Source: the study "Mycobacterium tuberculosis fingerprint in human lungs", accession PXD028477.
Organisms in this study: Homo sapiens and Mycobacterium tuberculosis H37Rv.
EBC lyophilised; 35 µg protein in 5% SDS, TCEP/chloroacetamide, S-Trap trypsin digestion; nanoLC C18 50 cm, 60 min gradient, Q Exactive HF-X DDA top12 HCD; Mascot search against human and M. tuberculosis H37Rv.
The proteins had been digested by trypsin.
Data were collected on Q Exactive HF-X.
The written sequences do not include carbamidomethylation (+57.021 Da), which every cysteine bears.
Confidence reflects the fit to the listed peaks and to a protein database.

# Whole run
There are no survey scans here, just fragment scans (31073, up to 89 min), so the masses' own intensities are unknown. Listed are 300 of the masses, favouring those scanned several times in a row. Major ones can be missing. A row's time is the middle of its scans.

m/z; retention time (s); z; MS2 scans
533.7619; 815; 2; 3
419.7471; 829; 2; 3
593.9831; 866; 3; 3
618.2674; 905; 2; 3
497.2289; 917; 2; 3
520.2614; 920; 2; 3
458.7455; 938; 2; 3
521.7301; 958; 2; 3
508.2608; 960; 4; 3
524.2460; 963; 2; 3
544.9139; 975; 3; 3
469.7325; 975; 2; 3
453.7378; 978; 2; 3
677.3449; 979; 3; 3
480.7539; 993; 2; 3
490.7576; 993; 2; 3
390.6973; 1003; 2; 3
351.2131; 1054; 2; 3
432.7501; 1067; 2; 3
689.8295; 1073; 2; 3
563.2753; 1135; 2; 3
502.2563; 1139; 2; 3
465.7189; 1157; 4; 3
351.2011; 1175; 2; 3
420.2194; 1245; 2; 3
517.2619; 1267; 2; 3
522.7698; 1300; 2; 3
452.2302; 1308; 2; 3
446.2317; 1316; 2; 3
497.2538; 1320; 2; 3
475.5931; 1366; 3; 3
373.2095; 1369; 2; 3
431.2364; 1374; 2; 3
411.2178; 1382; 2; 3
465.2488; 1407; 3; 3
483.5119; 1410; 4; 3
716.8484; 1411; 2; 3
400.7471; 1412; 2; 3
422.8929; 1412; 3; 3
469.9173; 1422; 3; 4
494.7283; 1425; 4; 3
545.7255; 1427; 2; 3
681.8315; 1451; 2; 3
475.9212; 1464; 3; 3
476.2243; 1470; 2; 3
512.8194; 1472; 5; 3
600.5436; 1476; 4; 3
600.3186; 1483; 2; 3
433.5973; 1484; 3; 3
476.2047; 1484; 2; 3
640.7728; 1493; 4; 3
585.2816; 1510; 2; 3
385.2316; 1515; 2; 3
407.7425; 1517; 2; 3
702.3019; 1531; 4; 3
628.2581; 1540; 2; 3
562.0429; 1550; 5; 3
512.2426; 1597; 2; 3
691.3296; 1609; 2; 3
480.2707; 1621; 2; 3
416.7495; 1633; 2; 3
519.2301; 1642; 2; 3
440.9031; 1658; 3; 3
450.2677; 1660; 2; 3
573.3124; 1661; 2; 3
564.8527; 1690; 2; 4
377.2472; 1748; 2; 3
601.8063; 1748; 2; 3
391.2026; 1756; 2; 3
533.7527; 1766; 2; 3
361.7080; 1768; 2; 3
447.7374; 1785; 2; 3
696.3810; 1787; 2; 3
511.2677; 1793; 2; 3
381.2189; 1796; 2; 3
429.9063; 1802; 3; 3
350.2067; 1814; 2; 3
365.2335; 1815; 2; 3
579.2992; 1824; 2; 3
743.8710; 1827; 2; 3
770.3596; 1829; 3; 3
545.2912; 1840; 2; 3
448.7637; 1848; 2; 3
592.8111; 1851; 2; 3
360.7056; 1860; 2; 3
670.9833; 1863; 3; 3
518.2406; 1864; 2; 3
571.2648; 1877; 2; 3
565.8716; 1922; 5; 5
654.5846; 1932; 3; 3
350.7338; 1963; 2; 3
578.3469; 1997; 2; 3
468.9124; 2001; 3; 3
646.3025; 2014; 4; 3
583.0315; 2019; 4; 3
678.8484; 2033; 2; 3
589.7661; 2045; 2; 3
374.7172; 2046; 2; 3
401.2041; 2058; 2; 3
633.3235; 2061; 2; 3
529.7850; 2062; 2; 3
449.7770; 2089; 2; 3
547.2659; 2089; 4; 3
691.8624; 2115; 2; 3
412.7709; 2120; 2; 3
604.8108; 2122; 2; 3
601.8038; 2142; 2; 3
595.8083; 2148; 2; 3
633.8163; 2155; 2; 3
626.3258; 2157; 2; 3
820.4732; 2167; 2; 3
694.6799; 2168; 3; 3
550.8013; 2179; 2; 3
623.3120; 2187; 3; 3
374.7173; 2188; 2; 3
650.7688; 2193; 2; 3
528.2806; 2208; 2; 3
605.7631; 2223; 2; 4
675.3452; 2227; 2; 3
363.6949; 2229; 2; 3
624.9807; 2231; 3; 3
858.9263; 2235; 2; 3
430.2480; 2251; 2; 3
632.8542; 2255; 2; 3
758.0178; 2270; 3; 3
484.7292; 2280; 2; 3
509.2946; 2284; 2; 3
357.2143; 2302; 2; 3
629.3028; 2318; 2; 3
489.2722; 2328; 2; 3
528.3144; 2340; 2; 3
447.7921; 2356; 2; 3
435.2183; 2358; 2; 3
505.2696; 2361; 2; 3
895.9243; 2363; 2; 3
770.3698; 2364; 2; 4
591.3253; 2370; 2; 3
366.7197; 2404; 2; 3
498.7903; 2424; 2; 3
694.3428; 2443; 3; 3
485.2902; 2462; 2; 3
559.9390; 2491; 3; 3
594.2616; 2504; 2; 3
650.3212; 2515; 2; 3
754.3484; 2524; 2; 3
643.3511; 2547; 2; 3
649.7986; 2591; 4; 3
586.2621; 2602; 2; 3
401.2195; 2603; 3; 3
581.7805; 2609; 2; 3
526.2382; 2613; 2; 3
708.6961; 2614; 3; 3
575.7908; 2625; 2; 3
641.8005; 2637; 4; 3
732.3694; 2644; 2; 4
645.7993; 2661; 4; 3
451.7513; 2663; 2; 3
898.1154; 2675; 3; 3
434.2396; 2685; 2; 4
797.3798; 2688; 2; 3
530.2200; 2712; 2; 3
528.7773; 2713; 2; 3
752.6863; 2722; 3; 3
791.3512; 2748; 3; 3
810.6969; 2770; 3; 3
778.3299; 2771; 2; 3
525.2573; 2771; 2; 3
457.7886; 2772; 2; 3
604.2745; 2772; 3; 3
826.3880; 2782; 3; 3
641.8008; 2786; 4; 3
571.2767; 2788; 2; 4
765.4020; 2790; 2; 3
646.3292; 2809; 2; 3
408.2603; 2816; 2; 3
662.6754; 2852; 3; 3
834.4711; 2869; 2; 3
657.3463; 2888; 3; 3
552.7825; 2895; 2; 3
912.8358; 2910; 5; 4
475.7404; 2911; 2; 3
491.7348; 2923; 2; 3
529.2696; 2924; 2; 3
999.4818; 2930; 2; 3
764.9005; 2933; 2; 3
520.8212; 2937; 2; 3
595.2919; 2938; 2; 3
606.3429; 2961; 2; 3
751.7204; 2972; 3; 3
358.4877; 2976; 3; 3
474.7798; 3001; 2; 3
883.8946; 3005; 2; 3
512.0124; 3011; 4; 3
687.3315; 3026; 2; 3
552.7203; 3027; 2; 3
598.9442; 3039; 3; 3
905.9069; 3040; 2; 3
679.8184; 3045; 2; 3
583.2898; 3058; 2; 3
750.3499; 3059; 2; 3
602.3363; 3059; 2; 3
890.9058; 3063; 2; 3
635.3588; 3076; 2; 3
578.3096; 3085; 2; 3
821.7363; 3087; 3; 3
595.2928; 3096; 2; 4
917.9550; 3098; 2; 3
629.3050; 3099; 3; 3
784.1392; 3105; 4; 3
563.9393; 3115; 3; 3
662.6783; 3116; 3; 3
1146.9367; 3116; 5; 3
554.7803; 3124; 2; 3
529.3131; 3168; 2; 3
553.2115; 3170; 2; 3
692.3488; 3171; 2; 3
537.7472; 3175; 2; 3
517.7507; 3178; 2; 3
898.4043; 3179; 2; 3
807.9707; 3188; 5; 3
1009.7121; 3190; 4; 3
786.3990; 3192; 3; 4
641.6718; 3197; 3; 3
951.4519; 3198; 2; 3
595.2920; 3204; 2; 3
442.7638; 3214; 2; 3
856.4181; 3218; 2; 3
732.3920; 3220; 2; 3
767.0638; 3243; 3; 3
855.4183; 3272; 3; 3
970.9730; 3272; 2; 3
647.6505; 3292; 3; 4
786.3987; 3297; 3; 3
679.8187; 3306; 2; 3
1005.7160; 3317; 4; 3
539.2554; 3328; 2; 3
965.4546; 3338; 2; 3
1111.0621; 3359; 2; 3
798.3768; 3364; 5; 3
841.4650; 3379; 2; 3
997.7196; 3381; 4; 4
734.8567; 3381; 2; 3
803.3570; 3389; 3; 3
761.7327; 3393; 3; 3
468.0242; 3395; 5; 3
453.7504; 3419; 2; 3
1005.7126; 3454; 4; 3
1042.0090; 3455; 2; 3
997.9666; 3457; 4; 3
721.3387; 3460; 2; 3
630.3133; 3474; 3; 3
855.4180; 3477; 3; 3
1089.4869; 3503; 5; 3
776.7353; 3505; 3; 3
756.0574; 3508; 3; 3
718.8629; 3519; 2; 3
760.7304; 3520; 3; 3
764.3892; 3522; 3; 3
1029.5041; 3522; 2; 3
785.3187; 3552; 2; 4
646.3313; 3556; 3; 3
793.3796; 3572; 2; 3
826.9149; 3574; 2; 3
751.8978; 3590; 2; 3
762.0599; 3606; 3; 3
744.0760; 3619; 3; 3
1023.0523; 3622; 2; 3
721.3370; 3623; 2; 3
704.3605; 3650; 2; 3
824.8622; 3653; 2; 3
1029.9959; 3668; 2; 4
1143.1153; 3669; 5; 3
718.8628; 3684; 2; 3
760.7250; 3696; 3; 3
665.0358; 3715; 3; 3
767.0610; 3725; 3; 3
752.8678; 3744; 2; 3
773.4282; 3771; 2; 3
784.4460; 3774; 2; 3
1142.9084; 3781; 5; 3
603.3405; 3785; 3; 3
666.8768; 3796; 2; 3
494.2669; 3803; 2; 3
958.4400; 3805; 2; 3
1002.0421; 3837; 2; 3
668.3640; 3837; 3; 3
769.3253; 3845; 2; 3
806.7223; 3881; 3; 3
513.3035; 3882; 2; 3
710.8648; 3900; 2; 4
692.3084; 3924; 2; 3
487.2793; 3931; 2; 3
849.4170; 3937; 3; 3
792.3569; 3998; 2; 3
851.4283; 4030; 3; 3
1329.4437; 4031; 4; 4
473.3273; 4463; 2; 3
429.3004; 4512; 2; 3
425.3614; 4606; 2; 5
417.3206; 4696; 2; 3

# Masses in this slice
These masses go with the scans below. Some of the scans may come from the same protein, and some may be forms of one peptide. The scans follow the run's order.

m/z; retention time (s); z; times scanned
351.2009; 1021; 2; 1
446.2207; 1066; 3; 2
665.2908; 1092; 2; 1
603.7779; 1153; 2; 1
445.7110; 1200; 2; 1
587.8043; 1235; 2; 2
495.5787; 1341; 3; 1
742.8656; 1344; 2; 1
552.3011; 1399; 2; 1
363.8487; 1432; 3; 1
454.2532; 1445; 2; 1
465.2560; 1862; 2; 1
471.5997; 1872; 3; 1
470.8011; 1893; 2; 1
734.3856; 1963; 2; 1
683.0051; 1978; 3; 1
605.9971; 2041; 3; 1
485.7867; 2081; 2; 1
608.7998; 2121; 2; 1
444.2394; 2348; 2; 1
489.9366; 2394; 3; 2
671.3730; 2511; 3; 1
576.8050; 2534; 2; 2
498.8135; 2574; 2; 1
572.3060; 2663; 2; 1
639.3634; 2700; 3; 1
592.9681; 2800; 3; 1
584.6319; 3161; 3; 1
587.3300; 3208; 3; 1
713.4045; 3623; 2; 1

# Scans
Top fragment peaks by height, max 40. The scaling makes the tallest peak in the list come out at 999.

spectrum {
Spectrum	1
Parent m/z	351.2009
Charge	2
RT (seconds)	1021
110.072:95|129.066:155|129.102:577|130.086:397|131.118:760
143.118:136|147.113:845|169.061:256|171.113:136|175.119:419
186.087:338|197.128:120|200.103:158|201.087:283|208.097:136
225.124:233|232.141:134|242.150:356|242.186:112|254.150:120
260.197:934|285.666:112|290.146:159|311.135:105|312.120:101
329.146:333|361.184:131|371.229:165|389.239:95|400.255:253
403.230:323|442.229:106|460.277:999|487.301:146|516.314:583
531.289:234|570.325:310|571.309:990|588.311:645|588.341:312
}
Candidates:
* LGGIEGR (good)
Ions assigned: 175.119: y1, 232.141: y2, 361.184: y3, 531.289: y5, 588.311: y6, 171.113: b2, 143.118: a2

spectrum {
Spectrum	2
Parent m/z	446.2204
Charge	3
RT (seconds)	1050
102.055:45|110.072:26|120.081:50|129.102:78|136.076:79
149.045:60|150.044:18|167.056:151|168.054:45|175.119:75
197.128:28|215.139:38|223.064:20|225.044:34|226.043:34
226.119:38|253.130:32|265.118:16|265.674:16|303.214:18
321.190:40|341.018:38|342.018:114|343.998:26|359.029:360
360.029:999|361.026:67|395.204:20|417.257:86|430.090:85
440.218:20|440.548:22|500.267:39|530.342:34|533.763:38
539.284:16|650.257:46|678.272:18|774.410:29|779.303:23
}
Candidates:
* KHHCDLEELR (tentative)
Ions assigned: 175.119: y1, 774.410: y6, 678.272: b5, 321.190: y5-18^2, 440.218: prec-18^3, 440.548: prec-17^3, 102.055: Imm-E, 110.072: Imm-H

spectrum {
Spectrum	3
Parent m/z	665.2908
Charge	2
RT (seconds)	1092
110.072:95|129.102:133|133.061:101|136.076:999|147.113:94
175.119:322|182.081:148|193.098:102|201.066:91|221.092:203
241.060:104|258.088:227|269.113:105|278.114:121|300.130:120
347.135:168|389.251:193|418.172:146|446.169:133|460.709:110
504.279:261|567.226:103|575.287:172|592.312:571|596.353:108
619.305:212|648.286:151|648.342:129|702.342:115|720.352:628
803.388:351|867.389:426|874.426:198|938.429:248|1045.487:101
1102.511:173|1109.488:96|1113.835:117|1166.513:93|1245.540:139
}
Candidates:
* YGGNAM[Oxidation]TDDTLR (firm)
Ions assigned: 175.119: y1, 389.251: y3, 504.279: y4, 619.305: y5, 720.352: y6, 867.389: y7, 938.429: y8, 1109.488: y10, 1166.513: y11, 221.092: b2, 278.114: b3, 702.342: y6-18, 803.388: y7-64, 874.426: y8-64, 460.709: y8-18^2, 1045.487: y10-64, 1102.511: y11-64, 446.169: b5-17, 193.098: a2, 300.130: int(GGNA), 136.076: Imm-Y

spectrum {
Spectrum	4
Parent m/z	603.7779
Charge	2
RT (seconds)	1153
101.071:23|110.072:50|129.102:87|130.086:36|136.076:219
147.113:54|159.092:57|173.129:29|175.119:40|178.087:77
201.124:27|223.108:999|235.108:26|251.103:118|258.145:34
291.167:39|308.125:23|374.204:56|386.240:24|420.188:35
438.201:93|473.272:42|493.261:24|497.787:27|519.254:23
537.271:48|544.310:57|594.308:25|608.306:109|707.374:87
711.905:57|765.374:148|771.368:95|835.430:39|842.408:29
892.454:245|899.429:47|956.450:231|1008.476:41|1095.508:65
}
Candidates:
* SYGGAYAVM[Oxidation]GSK (firm)
Ions assigned: 147.113: y1, 291.167: y3, 438.201: y4, 537.271: y5, 608.306: y6, 771.368: y7, 842.408: y8, 899.429: y9, 956.450: y10, 251.103: b2, 308.125: b3, 129.102: y1-18, 130.086: y1-17, 374.204: y4-64, 420.188: y4-18, 473.272: y5-64, 544.310: y6-64, 707.374: y7-64, 835.430: y9-64, 892.454: y10-64, 223.108: a2, 235.108: int(AY), 136.076: Imm-Y

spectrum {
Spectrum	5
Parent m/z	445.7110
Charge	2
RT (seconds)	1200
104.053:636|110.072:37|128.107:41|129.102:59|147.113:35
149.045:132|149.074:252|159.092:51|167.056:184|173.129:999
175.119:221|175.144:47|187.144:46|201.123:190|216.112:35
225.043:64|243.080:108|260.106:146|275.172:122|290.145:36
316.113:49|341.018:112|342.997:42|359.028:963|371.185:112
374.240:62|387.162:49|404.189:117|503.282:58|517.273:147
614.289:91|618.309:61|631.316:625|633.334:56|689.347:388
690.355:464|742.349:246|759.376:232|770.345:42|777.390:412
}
Candidates:
* MQNLNDR (firm)
Ions assigned: 175.119: y1, 290.145: y2, 404.189: y3, 517.273: y4, 631.316: y5, 759.376: y6, 260.106: b2, 387.162: y3-17, 614.289: y5-17, 742.349: y6-17, 371.185: y6-18^2, 243.080: b2-17, 104.053: Imm-M

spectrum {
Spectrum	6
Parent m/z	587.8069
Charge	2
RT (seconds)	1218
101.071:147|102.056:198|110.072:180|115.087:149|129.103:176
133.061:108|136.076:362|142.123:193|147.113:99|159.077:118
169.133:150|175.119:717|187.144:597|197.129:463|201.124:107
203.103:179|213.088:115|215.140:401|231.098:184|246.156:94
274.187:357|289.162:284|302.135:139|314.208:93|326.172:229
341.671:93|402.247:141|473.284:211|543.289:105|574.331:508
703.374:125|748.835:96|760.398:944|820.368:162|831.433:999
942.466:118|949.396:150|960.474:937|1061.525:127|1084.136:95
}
Candidates:
* LTEAGETAIGGR (firm)
Ions assigned: 175.119: y1, 289.162: y3, 402.247: y4, 473.284: y5, 574.331: y6, 703.374: y7, 760.398: y8, 831.433: y9, 960.474: y10, 1061.525: y11, 215.140: b2, 942.466: y10-18, 197.129: b2-18, 326.172: b3-18, 187.144: a2, 203.103: int(TE-28), 213.088: int(TE-18), 231.098: int(TE), 302.135: int(TEA), 102.056: Imm-E

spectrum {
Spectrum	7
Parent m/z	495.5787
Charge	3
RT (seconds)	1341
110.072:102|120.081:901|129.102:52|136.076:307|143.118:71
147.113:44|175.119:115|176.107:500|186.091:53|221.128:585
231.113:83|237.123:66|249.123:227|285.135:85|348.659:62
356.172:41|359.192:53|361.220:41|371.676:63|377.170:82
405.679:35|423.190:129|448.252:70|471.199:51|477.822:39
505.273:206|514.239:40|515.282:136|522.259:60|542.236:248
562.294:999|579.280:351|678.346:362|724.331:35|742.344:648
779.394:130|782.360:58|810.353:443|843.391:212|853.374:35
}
Candidates:
* FHADAPGGGLGGSSVR (firm)
Ions assigned: 175.119: y1, 361.220: y3, 448.252: y4, 505.273: y5, 562.294: y6, 285.135: b2, 356.172: b3, 471.199: b4, 542.236: b5, 348.659: b7^2, 377.170: b8^2, 810.353: b9, 405.679: b9^2, 514.239: a5, 782.360: a9, 110.072: Imm-H, 120.081: Imm-F
Another precursor seems to contribute: FTYGVM[Oxidation]EK, 2+, precursor 495.73. Ions: 147.113: y1, 249.123: b2, 423.190: y3, 522.259: y4, 579.280: y5, 742.344: y6, 843.391: y7

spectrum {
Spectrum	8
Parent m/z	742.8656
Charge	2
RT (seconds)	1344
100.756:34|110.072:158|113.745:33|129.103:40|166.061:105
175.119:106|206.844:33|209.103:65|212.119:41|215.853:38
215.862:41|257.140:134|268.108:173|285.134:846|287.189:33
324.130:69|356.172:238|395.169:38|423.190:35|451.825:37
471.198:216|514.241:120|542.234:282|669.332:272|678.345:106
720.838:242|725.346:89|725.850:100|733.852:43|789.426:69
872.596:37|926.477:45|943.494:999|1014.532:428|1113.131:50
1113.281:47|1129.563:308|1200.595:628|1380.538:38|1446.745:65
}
Same neutral mass as scan 7, at another charge and at about the same time. The peaks in common include that scan's b2, b3, b4, b5 and y1.
Candidates:
* FHADAPGGGLGGSSVR (good)
Ions assigned: 175.119: y1, 789.426: y9, 943.494: y11, 1014.532: y12, 1129.563: y13, 1200.595: y14, 669.332: y15^2, 285.134: b2, 356.172: b3, 471.198: b4, 542.234: b5, 926.477: y11-17, 257.140: a2, 514.241: a5, 209.103: int(HA), 324.130: int(HAD), 395.169: int(HADA), 110.072: Imm-H

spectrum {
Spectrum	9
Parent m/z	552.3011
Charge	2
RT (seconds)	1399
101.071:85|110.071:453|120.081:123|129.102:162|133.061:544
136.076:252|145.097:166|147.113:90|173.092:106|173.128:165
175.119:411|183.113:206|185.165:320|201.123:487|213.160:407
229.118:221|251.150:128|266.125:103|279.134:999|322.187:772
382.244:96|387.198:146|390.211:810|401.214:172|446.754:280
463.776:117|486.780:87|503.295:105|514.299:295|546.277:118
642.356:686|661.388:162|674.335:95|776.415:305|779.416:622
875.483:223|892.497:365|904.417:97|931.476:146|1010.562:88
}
Candidates:
* EVVDGTLTAAK (good)
Ions assigned: 147.113: y1, 661.388: y7, 776.415: y8, 875.483: y9, 229.118: b2, 129.102: y1-18, 201.123: a2

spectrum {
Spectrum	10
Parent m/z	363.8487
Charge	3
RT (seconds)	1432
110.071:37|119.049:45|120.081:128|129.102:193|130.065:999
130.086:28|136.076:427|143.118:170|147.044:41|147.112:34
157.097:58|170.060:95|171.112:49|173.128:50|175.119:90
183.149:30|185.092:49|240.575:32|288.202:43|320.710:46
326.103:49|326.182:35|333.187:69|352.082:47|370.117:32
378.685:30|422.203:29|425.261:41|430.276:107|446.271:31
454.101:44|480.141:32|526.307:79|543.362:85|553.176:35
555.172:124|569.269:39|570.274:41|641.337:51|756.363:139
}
Candidates:
* YGLDDTHLR (firm)
Ions assigned: 175.119: y1, 288.202: y2, 425.261: y3, 526.307: y4, 641.337: y5, 756.363: y6, 378.685: y6^2, 110.071: Imm-H, 136.076: Imm-Y

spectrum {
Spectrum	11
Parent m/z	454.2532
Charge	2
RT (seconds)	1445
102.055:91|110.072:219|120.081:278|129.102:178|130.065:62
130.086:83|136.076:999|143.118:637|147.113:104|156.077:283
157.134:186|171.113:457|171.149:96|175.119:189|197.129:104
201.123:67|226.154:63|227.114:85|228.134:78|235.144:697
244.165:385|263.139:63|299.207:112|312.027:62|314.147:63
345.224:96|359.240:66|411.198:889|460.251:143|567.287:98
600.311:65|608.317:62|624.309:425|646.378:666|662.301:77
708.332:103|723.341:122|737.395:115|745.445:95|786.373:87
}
Candidates:
* AVIGGVPSAH (firm)
Ions assigned: 156.077: y1, 227.114: y2, 314.147: y3, 411.198: y4, 567.287: y6, 624.309: y7, 737.395: y8, 171.113: b2, 143.118: a2, 228.134: int(IGG), 110.072: Imm-H

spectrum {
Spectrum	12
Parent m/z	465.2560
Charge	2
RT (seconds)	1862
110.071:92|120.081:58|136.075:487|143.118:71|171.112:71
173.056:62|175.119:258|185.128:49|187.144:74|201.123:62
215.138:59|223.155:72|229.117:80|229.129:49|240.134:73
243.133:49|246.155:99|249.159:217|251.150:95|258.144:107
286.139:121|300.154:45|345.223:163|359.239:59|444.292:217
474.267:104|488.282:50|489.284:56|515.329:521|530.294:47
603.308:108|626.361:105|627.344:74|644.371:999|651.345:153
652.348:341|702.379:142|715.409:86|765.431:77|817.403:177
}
Candidates:
* DGIEAVVAR (firm)
Ions assigned: 175.119: y1, 246.155: y2, 345.223: y3, 444.292: y4, 515.329: y5, 644.371: y6, 173.056: b2, 286.139: b3, 229.129: y2-17, 626.361: y6-18, 627.344: y6-17, 258.144: a3, 143.118: int(GI-28), 171.112: int(GI), 215.138: int(IE-28), 243.133: int(IE), 300.154: int(GIE)

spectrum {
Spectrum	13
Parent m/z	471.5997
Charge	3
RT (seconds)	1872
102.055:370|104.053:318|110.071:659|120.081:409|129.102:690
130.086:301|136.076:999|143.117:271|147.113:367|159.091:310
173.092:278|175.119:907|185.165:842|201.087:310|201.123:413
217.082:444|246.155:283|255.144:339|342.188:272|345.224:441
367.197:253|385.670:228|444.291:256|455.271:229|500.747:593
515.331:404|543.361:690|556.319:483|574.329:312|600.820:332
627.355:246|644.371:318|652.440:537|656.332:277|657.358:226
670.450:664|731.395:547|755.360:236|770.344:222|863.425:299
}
Relative to scan 12, this peptide measures about 483.28 Da heavier. Recurring here: that scan's y1, y2, y3, y4, y5 and y6. Shifted by that mass: that scan's b2 to 656.332 (b6 here).
Candidates:
* VIDRDGIEAVVAR (firm)
Ions assigned: 175.119: y1, 246.155: y2, 345.224: y3, 444.291: y4, 515.331: y5, 644.371: y6, 600.820: y11^2, 657.358: y12^2, 656.332: b6, 185.165: a2, 102.055: Imm-E

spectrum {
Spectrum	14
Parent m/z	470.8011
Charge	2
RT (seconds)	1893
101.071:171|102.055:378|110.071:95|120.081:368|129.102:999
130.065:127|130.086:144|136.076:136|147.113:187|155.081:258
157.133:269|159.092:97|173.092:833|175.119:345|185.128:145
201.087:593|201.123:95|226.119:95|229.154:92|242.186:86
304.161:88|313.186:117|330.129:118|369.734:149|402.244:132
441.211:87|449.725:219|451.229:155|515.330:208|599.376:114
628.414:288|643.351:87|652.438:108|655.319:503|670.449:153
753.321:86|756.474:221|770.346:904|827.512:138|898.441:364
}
Candidates:
* IAQLLVQR (firm)
Ions assigned: 175.119: y1, 402.244: y3, 515.330: y4, 628.414: y5, 756.474: y6, 827.512: y7, 185.128: b2, 313.186: b3, 157.133: a2, 101.071: Imm-Q

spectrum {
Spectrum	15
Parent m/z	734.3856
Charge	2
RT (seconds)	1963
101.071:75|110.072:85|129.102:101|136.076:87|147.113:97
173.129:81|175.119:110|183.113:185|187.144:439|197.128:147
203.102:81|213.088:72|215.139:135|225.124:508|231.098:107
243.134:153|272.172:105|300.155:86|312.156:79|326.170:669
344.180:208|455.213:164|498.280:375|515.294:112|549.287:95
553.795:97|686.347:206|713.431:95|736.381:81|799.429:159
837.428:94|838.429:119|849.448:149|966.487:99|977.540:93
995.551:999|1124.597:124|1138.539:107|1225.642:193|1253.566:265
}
Candidates:
* [Acetyl]-TVTEPVLHTTAEK (firm)
Ions assigned: 147.113: y1, 549.287: y5, 686.347: y6, 799.429: y7, 995.551: y9, 498.280: y9^2, 1124.597: y10, 1225.642: y11, 243.134: b2, 344.180: b3, 129.102: y1-18, 977.540: y9-18, 553.795: y10-18^2, 225.124: b2-18, 326.170: b3-18, 455.213: b4-18, 215.139: a2, 197.128: int(PV), 203.102: int(TT), 213.088: int(TE-18), 231.098: int(TE), 110.072: Imm-H

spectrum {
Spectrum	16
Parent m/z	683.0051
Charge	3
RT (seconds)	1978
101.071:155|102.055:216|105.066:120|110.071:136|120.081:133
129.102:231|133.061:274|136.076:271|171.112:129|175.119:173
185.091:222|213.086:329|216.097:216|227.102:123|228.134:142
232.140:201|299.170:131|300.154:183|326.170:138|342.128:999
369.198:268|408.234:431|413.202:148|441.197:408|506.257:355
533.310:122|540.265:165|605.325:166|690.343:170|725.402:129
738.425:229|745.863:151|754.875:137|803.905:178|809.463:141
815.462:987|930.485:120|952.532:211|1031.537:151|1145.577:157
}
Candidates:
* DPEVVQAYNTDPLVHHGR (firm)
Ions assigned: 175.119: y1, 232.140: y2, 369.198: y3, 506.257: y4, 605.325: y5, 815.462: y7, 408.234: y7^2, 930.485: y8, 1031.537: y9, 1145.577: y10, 690.343: y12^2, 803.905: y14^2, 213.086: b2, 342.128: b3, 441.197: b4, 540.265: b5, 745.863: y13-17^2, 185.091: a2, 413.202: a4, 216.097: int(NT), 227.102: int(PE), 228.134: int(VQ), 299.170: int(VQA), 326.170: int(PEV), 101.071: Imm-Q, 102.055: Imm-E, 110.071: Imm-H, 136.076: Imm-Y

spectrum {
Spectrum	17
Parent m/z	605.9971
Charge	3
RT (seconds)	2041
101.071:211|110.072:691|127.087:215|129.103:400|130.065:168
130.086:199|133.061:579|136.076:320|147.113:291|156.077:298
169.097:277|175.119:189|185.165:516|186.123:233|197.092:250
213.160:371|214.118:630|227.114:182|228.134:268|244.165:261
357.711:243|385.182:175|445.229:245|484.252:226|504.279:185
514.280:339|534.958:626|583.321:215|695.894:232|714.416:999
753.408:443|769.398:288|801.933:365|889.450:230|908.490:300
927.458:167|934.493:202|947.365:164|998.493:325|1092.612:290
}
Candidates:
* VNPN[Deamidated]GGAIALGHPLGATGAK (good)
Ions assigned: 147.113: y1, 504.279: y6, 714.416: y8, 357.711: y8^2, 1092.612: y12, 695.894: y16^2, 753.408: y17^2, 801.933: y18^2, 534.958: y18^3, 214.118: b2, 908.490: b10, 129.103: y1-18, 130.086: y1-17, 197.092: b2-17, 186.123: a2, 110.072: Imm-H

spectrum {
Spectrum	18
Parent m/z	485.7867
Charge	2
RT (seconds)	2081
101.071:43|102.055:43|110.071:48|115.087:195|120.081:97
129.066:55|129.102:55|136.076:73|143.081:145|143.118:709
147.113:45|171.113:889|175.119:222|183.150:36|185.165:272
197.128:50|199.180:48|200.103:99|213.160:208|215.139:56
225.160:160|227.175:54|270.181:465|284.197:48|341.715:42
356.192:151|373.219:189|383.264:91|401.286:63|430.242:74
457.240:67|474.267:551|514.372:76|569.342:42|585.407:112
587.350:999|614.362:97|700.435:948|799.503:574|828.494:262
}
Candidates:
* AAGADALIIR (firm)
Ions assigned: 175.119: y1, 401.286: y3, 514.372: y4, 585.407: y5, 700.435: y6, 828.494: y8, 143.081: b2, 200.103: b3, 341.715: y6-18^2, 115.087: a2
Another precursor seems to contribute: AVVLITPTR, 2+, precursor 485.31. Ions: 171.113: b2, 270.181: b3, 373.219: y3, 383.264: b4, 474.267: y4, 587.350: y5, 799.503: y7

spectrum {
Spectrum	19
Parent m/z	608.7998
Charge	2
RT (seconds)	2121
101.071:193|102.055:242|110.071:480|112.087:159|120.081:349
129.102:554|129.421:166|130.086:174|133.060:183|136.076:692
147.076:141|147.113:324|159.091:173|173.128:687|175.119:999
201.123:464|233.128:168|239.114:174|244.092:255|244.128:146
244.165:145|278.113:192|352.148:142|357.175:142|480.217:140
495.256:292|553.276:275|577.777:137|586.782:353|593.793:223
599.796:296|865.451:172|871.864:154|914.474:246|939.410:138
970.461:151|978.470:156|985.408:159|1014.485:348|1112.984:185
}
Candidates: unassigned

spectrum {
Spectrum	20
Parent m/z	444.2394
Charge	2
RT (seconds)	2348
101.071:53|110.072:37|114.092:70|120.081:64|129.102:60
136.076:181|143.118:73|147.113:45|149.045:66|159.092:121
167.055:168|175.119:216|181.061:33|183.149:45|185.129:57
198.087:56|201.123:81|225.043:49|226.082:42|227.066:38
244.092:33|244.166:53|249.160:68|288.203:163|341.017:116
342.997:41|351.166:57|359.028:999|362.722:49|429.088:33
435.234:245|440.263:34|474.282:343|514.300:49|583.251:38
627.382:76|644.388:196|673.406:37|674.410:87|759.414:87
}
Candidates:
* QDGLWLR (firm)
Ions assigned: 175.119: y1, 288.203: y2, 474.282: y3, 644.388: y5, 759.414: y6, 244.092: b2, 226.082: b2-18, 227.066: b2-17, 583.251: b5-17, 101.071: a1, 435.234: prec-18^2, 159.092: Imm-W

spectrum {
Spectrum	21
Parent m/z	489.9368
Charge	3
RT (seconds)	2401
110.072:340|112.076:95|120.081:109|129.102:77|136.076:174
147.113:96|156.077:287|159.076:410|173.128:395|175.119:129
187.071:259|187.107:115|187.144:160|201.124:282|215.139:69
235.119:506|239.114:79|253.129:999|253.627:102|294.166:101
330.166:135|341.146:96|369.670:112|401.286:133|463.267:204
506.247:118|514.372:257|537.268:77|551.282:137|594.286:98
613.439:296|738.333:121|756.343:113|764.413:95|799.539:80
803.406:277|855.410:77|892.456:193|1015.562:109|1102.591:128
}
Candidates:
* ISIITHPQDPLPH (firm)
Ions assigned: 156.077: y1, 253.129: y2, 463.267: y4, 803.406: y7, 201.124: b2, 1102.591: b10, 235.119: y2-18, 173.128: a2, 341.146: int(PQD), 551.282: int(PQDPL), 110.072: Imm-H

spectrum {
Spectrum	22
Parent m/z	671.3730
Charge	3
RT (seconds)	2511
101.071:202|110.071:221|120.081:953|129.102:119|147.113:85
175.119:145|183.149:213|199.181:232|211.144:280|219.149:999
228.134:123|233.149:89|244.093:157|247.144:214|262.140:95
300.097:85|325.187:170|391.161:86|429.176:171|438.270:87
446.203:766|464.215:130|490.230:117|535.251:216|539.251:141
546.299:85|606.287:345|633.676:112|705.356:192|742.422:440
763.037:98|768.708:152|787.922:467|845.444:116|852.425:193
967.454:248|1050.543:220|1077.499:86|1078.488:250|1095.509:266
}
Candidates:
* LPINPSGGLIGGGHPVGASGVR (good)
Ions assigned: 175.119: y1, 546.299: y6, 742.422: y8, 1050.543: y12, 787.922: y18^2, 633.676: y21^3, 211.144: b2, 438.270: b4, 183.149: a2, 228.134: int(GGL), 325.187: int(PIN), 110.071: Imm-H

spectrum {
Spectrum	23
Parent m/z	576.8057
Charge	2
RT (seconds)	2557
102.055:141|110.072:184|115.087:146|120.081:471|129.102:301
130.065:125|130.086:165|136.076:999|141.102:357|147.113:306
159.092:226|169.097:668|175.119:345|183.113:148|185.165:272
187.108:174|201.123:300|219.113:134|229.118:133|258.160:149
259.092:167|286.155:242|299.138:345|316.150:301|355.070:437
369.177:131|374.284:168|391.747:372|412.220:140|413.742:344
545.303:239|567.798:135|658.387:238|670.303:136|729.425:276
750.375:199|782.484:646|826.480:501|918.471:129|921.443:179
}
Candidates:
* YYPAIDAAIR (firm)
Ions assigned: 175.119: y1, 545.303: y5, 658.387: y6, 729.425: y7, 826.480: y8, 413.742: y8^2, 299.138: a2, 567.798: prec-18^2, 136.076: Imm-Y

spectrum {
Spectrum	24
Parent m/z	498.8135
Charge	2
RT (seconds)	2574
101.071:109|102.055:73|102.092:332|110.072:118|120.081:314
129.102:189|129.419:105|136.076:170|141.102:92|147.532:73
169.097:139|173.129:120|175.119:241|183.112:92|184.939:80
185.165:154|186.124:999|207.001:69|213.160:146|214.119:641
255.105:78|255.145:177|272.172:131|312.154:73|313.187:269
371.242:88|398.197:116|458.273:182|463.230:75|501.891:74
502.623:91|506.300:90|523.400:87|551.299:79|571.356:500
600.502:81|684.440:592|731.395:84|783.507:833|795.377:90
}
Candidates:
* NVVILSVPR (firm)
Ions assigned: 175.119: y1, 272.172: y2, 371.242: y3, 458.273: y4, 571.356: y5, 684.440: y6, 783.507: y7, 214.119: b2, 313.187: b3, 255.145: y2-17, 186.124: a2, 185.165: int(VI-28), 213.160: int(VI)

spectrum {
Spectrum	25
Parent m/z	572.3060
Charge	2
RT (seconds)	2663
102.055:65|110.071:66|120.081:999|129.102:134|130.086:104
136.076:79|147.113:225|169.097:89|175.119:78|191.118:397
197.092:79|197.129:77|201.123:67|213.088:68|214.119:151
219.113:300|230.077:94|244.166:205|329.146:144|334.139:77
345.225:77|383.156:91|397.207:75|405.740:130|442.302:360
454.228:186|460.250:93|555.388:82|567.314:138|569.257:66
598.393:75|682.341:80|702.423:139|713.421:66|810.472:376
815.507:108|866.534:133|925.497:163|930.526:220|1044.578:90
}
Candidates:
* FADPDLQLPK (firm)
Ions assigned: 147.113: y1, 244.166: y2, 598.393: y5, 713.421: y6, 810.472: y7, 405.740: y7^2, 925.497: y8, 219.113: b2, 334.139: b3, 129.102: y1-18, 130.086: y1-17, 191.118: a2, 213.088: int(DP), 454.228: int(PDLQ), 567.314: int(PDLQL), 120.081: Imm-F

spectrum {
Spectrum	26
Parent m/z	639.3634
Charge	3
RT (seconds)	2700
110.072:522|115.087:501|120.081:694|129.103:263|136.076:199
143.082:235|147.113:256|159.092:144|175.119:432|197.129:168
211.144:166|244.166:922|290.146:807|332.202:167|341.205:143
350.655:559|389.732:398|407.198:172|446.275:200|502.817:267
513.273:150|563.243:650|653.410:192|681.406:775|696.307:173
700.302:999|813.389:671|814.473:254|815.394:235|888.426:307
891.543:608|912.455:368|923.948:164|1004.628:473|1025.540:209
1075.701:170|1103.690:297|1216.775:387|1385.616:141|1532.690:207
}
Candidates:
* RAPALTAPLLVLHGTDDR (firm)
Ions assigned: 175.119: y1, 290.146: y2, 563.243: y5, 700.302: y6, 350.655: y6^2, 813.389: y7, 407.198: y7^2, 912.455: y8, 1025.540: y9, 513.273: y9^2, 681.406: b7, 341.205: b7^2, 389.732: b8^2, 891.543: b9, 446.275: b9^2, 1004.628: b10, 502.817: b10^2, 1103.690: b11, 1216.775: b12, 332.202: b7-18^2, 653.410: a7, 1075.701: a11, 211.144: int(PL), 110.072: Imm-H

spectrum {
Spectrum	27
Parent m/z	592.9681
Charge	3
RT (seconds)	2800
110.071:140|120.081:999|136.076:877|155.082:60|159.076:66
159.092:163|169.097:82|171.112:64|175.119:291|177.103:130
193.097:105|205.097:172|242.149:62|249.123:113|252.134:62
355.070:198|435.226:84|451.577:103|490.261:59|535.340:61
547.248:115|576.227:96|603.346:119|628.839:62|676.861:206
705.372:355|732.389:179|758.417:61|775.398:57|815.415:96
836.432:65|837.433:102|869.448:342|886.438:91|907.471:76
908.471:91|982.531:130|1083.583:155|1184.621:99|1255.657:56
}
Candidates:
* FGYGPATTLHELTVDR (firm)
Ions assigned: 175.119: y1, 490.261: y4, 603.346: y5, 732.389: y6, 869.448: y7, 435.226: y7^2, 982.531: y8, 1083.583: y9, 1184.621: y10, 1255.657: y11, 676.861: y12^2, 705.372: y13^2, 815.415: y15^2, 205.097: b2, 177.103: a2, 155.082: int(GP), 169.097: int(PA), 110.071: Imm-H, 120.081: Imm-F, 136.076: Imm-Y

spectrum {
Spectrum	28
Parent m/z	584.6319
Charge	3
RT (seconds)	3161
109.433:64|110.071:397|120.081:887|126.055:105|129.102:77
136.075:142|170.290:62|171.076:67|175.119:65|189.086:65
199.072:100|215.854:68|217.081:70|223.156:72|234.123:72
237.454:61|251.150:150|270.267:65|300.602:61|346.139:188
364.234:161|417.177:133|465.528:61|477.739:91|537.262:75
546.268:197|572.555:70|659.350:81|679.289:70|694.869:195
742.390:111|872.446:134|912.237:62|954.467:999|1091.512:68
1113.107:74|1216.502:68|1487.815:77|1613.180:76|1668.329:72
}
Candidates:
* ESFALLHPDGYALYR (firm)
Ions assigned: 175.119: y1, 742.390: y6, 954.467: y8, 477.739: y8^2, 1091.512: y9, 546.268: y9^2, 659.350: y11^2, 694.869: y12^2, 217.081: b2, 537.262: y9-18^2, 199.072: b2-18, 346.139: b3-18, 417.177: b4-18, 189.086: a2, 223.156: int(LH-28), 251.150: int(LH), 364.234: int(LLH), 110.071: Imm-H, 120.081: Imm-F, 136.075: Imm-Y

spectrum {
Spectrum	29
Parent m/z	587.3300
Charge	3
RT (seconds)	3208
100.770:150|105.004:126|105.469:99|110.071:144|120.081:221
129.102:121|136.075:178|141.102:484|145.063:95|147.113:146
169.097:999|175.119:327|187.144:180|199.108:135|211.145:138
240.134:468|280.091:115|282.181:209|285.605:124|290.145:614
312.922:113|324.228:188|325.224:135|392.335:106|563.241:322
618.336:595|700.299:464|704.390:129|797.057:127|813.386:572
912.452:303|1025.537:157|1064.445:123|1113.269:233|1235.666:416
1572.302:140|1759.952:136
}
Against scan 26, the neutral mass is about 156.10 Da lighter. Recurring here: that scan's y1, y2, y5, y6, y7, y8 and y9.
Candidates:
* APALTAPLLVLHGTDDR (firm)
Ions assigned: 175.119: y1, 290.145: y2, 563.241: y5, 700.299: y6, 813.386: y7, 912.452: y8, 1025.537: y9, 1235.666: y11, 618.336: y11^2, 704.390: y13^2, 169.097: b2, 240.134: b3, 141.102: a2, 211.145: int(PL), 282.181: int(PAL), 324.228: int(PLL), 110.071: Imm-H

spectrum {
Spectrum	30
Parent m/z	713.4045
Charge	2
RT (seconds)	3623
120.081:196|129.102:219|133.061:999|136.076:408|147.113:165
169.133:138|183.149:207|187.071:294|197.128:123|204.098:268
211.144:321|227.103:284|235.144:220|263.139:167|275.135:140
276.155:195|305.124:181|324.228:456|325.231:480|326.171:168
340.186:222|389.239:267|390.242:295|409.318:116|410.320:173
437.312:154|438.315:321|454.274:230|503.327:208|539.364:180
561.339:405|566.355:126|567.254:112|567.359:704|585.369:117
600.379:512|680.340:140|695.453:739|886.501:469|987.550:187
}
Candidates:
* VPELTPLDPVFAK (firm)
Ions assigned: 147.113: y1, 561.339: y5, 886.501: y8, 987.550: y9, 197.128: b2, 326.171: b3, 129.102: y1-18, 169.133: a2, 120.081: Imm-F

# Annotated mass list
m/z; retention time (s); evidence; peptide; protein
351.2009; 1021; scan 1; LGGIEGR; pyrB (or a close relative)
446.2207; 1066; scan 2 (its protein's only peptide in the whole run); KHHCDLEELR (only a guess); SKIDA1, if the peptide is right (rests on one peptide)
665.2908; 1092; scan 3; YGGNAM[Oxidation]TDDTLR; argB
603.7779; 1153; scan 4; SYGGAYAVM[Oxidation]GSK; accD4
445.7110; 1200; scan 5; MQNLNDR; KRT10 (or a close relative)
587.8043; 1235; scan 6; LTEAGETAIGGR; ltp3
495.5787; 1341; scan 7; FHADAPGGGLGGSSVR; eis
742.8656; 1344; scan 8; FHADAPGGGLGGSSVR; eis
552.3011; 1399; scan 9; EVVDGTLTAAK; Possible lipid carrier protein or keto acyl-CoA thiolase (I6XWJ8)
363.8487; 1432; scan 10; YGLDDTHLR; Possible lipid carrier protein or keto acyl-CoA thiolase (I6XWJ8)
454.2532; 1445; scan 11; AVIGGVPSAH; argB
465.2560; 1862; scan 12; DGIEAVVAR; rpmB2
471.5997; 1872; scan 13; VIDRDGIEAVVAR; rpmB2
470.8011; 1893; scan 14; IAQLLVQR; dut
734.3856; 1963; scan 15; [Acetyl]-TVTEPVLHTTAEK; accD4
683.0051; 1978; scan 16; DPEVVQAYNTDPLVHHGR; Rv0183
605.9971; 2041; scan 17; VNPN[Deamidated]GGAIALGHPLGATGAK; fadA6
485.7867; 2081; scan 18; AAGADALIIR; pyrB
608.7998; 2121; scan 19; unassigned; -
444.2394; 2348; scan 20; QDGLWLR; eis
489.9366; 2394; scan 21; ISIITHPQDPLPH; eis
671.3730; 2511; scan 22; LPINPSGGLIGGGHPVGASGVR; Possible lipid carrier protein or keto acyl-CoA thiolase (I6XWJ8)
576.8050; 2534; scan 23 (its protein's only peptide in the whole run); YYPAIDAAIR; aftA (rests on one peptide)
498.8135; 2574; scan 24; NVVILSVPR; embB
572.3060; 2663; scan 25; FADPDLQLPK; Conserved protein (I6X7B3)
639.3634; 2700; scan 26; RAPALTAPLLVLHGTDDR; Rv0183
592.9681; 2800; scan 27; FGYGPATTLHELTVDR; eis
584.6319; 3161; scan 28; ESFALLHPDGYALYR; eis
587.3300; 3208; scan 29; APALTAPLLVLHGTDDR; Rv0183
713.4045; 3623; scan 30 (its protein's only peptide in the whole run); VPELTPLDPVFAK; pknF (rests on one peptide)

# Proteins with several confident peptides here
- Scans 1 and 18: 2 peptides of Aspartate carbamoyltransferase catalytic subunit (pyrB, P9WIT7, Mycobacterium tuberculosis). These scans cover residues 98-107 and 155-161 of its 319 residues. 1 of the peptides could also come from a close relative.
- Scans 3 and 11: 2 peptides of Acetylglutamate kinase (argB, P9WQ01, Mycobacterium tuberculosis). These scans cover residues 35-46 and 258-267 of its 294 residues.
- Scans 4 and 15: 2 peptides of Biotin-dependent long chain acyl-coenzyme A carboxylase beta4 subunit (accD4, O53578, Mycobacterium tuberculosis). These scans cover residues 2-14 and 407-418 of its 522 residues.
- Scans 7, 8, 20, 21, 27 and 28: 5 peptides of N-acetyltransferase Eis (eis, P9WFK7, Mycobacterium tuberculosis). These scans cover residues 129-144, 149-164, 213-227, 265-277 and 291-297 of its 402 residues.
- Scans 9, 10 and 22: 3 peptides of Possible lipid carrier protein or keto acyl-CoA thiolase (Rv0914c, I6XWJ8, Mycobacterium tuberculosis). These scans cover residues 32-42, 167-175 and 344-365 of its 412 residues.
- Scans 12 and 13: 2 peptides of Large ribosomal subunit protein bL28B (rpmB2, P9WHA9, Mycobacterium tuberculosis). These scans cover residues 58-70 of its 78 residues.
- Scans 16, 26 and 29: 3 peptides of Monoacylglycerol lipase (Rv0183, O07427, Mycobacterium tuberculosis). These scans cover residues 174-191 and 210-227 of its 279 residues.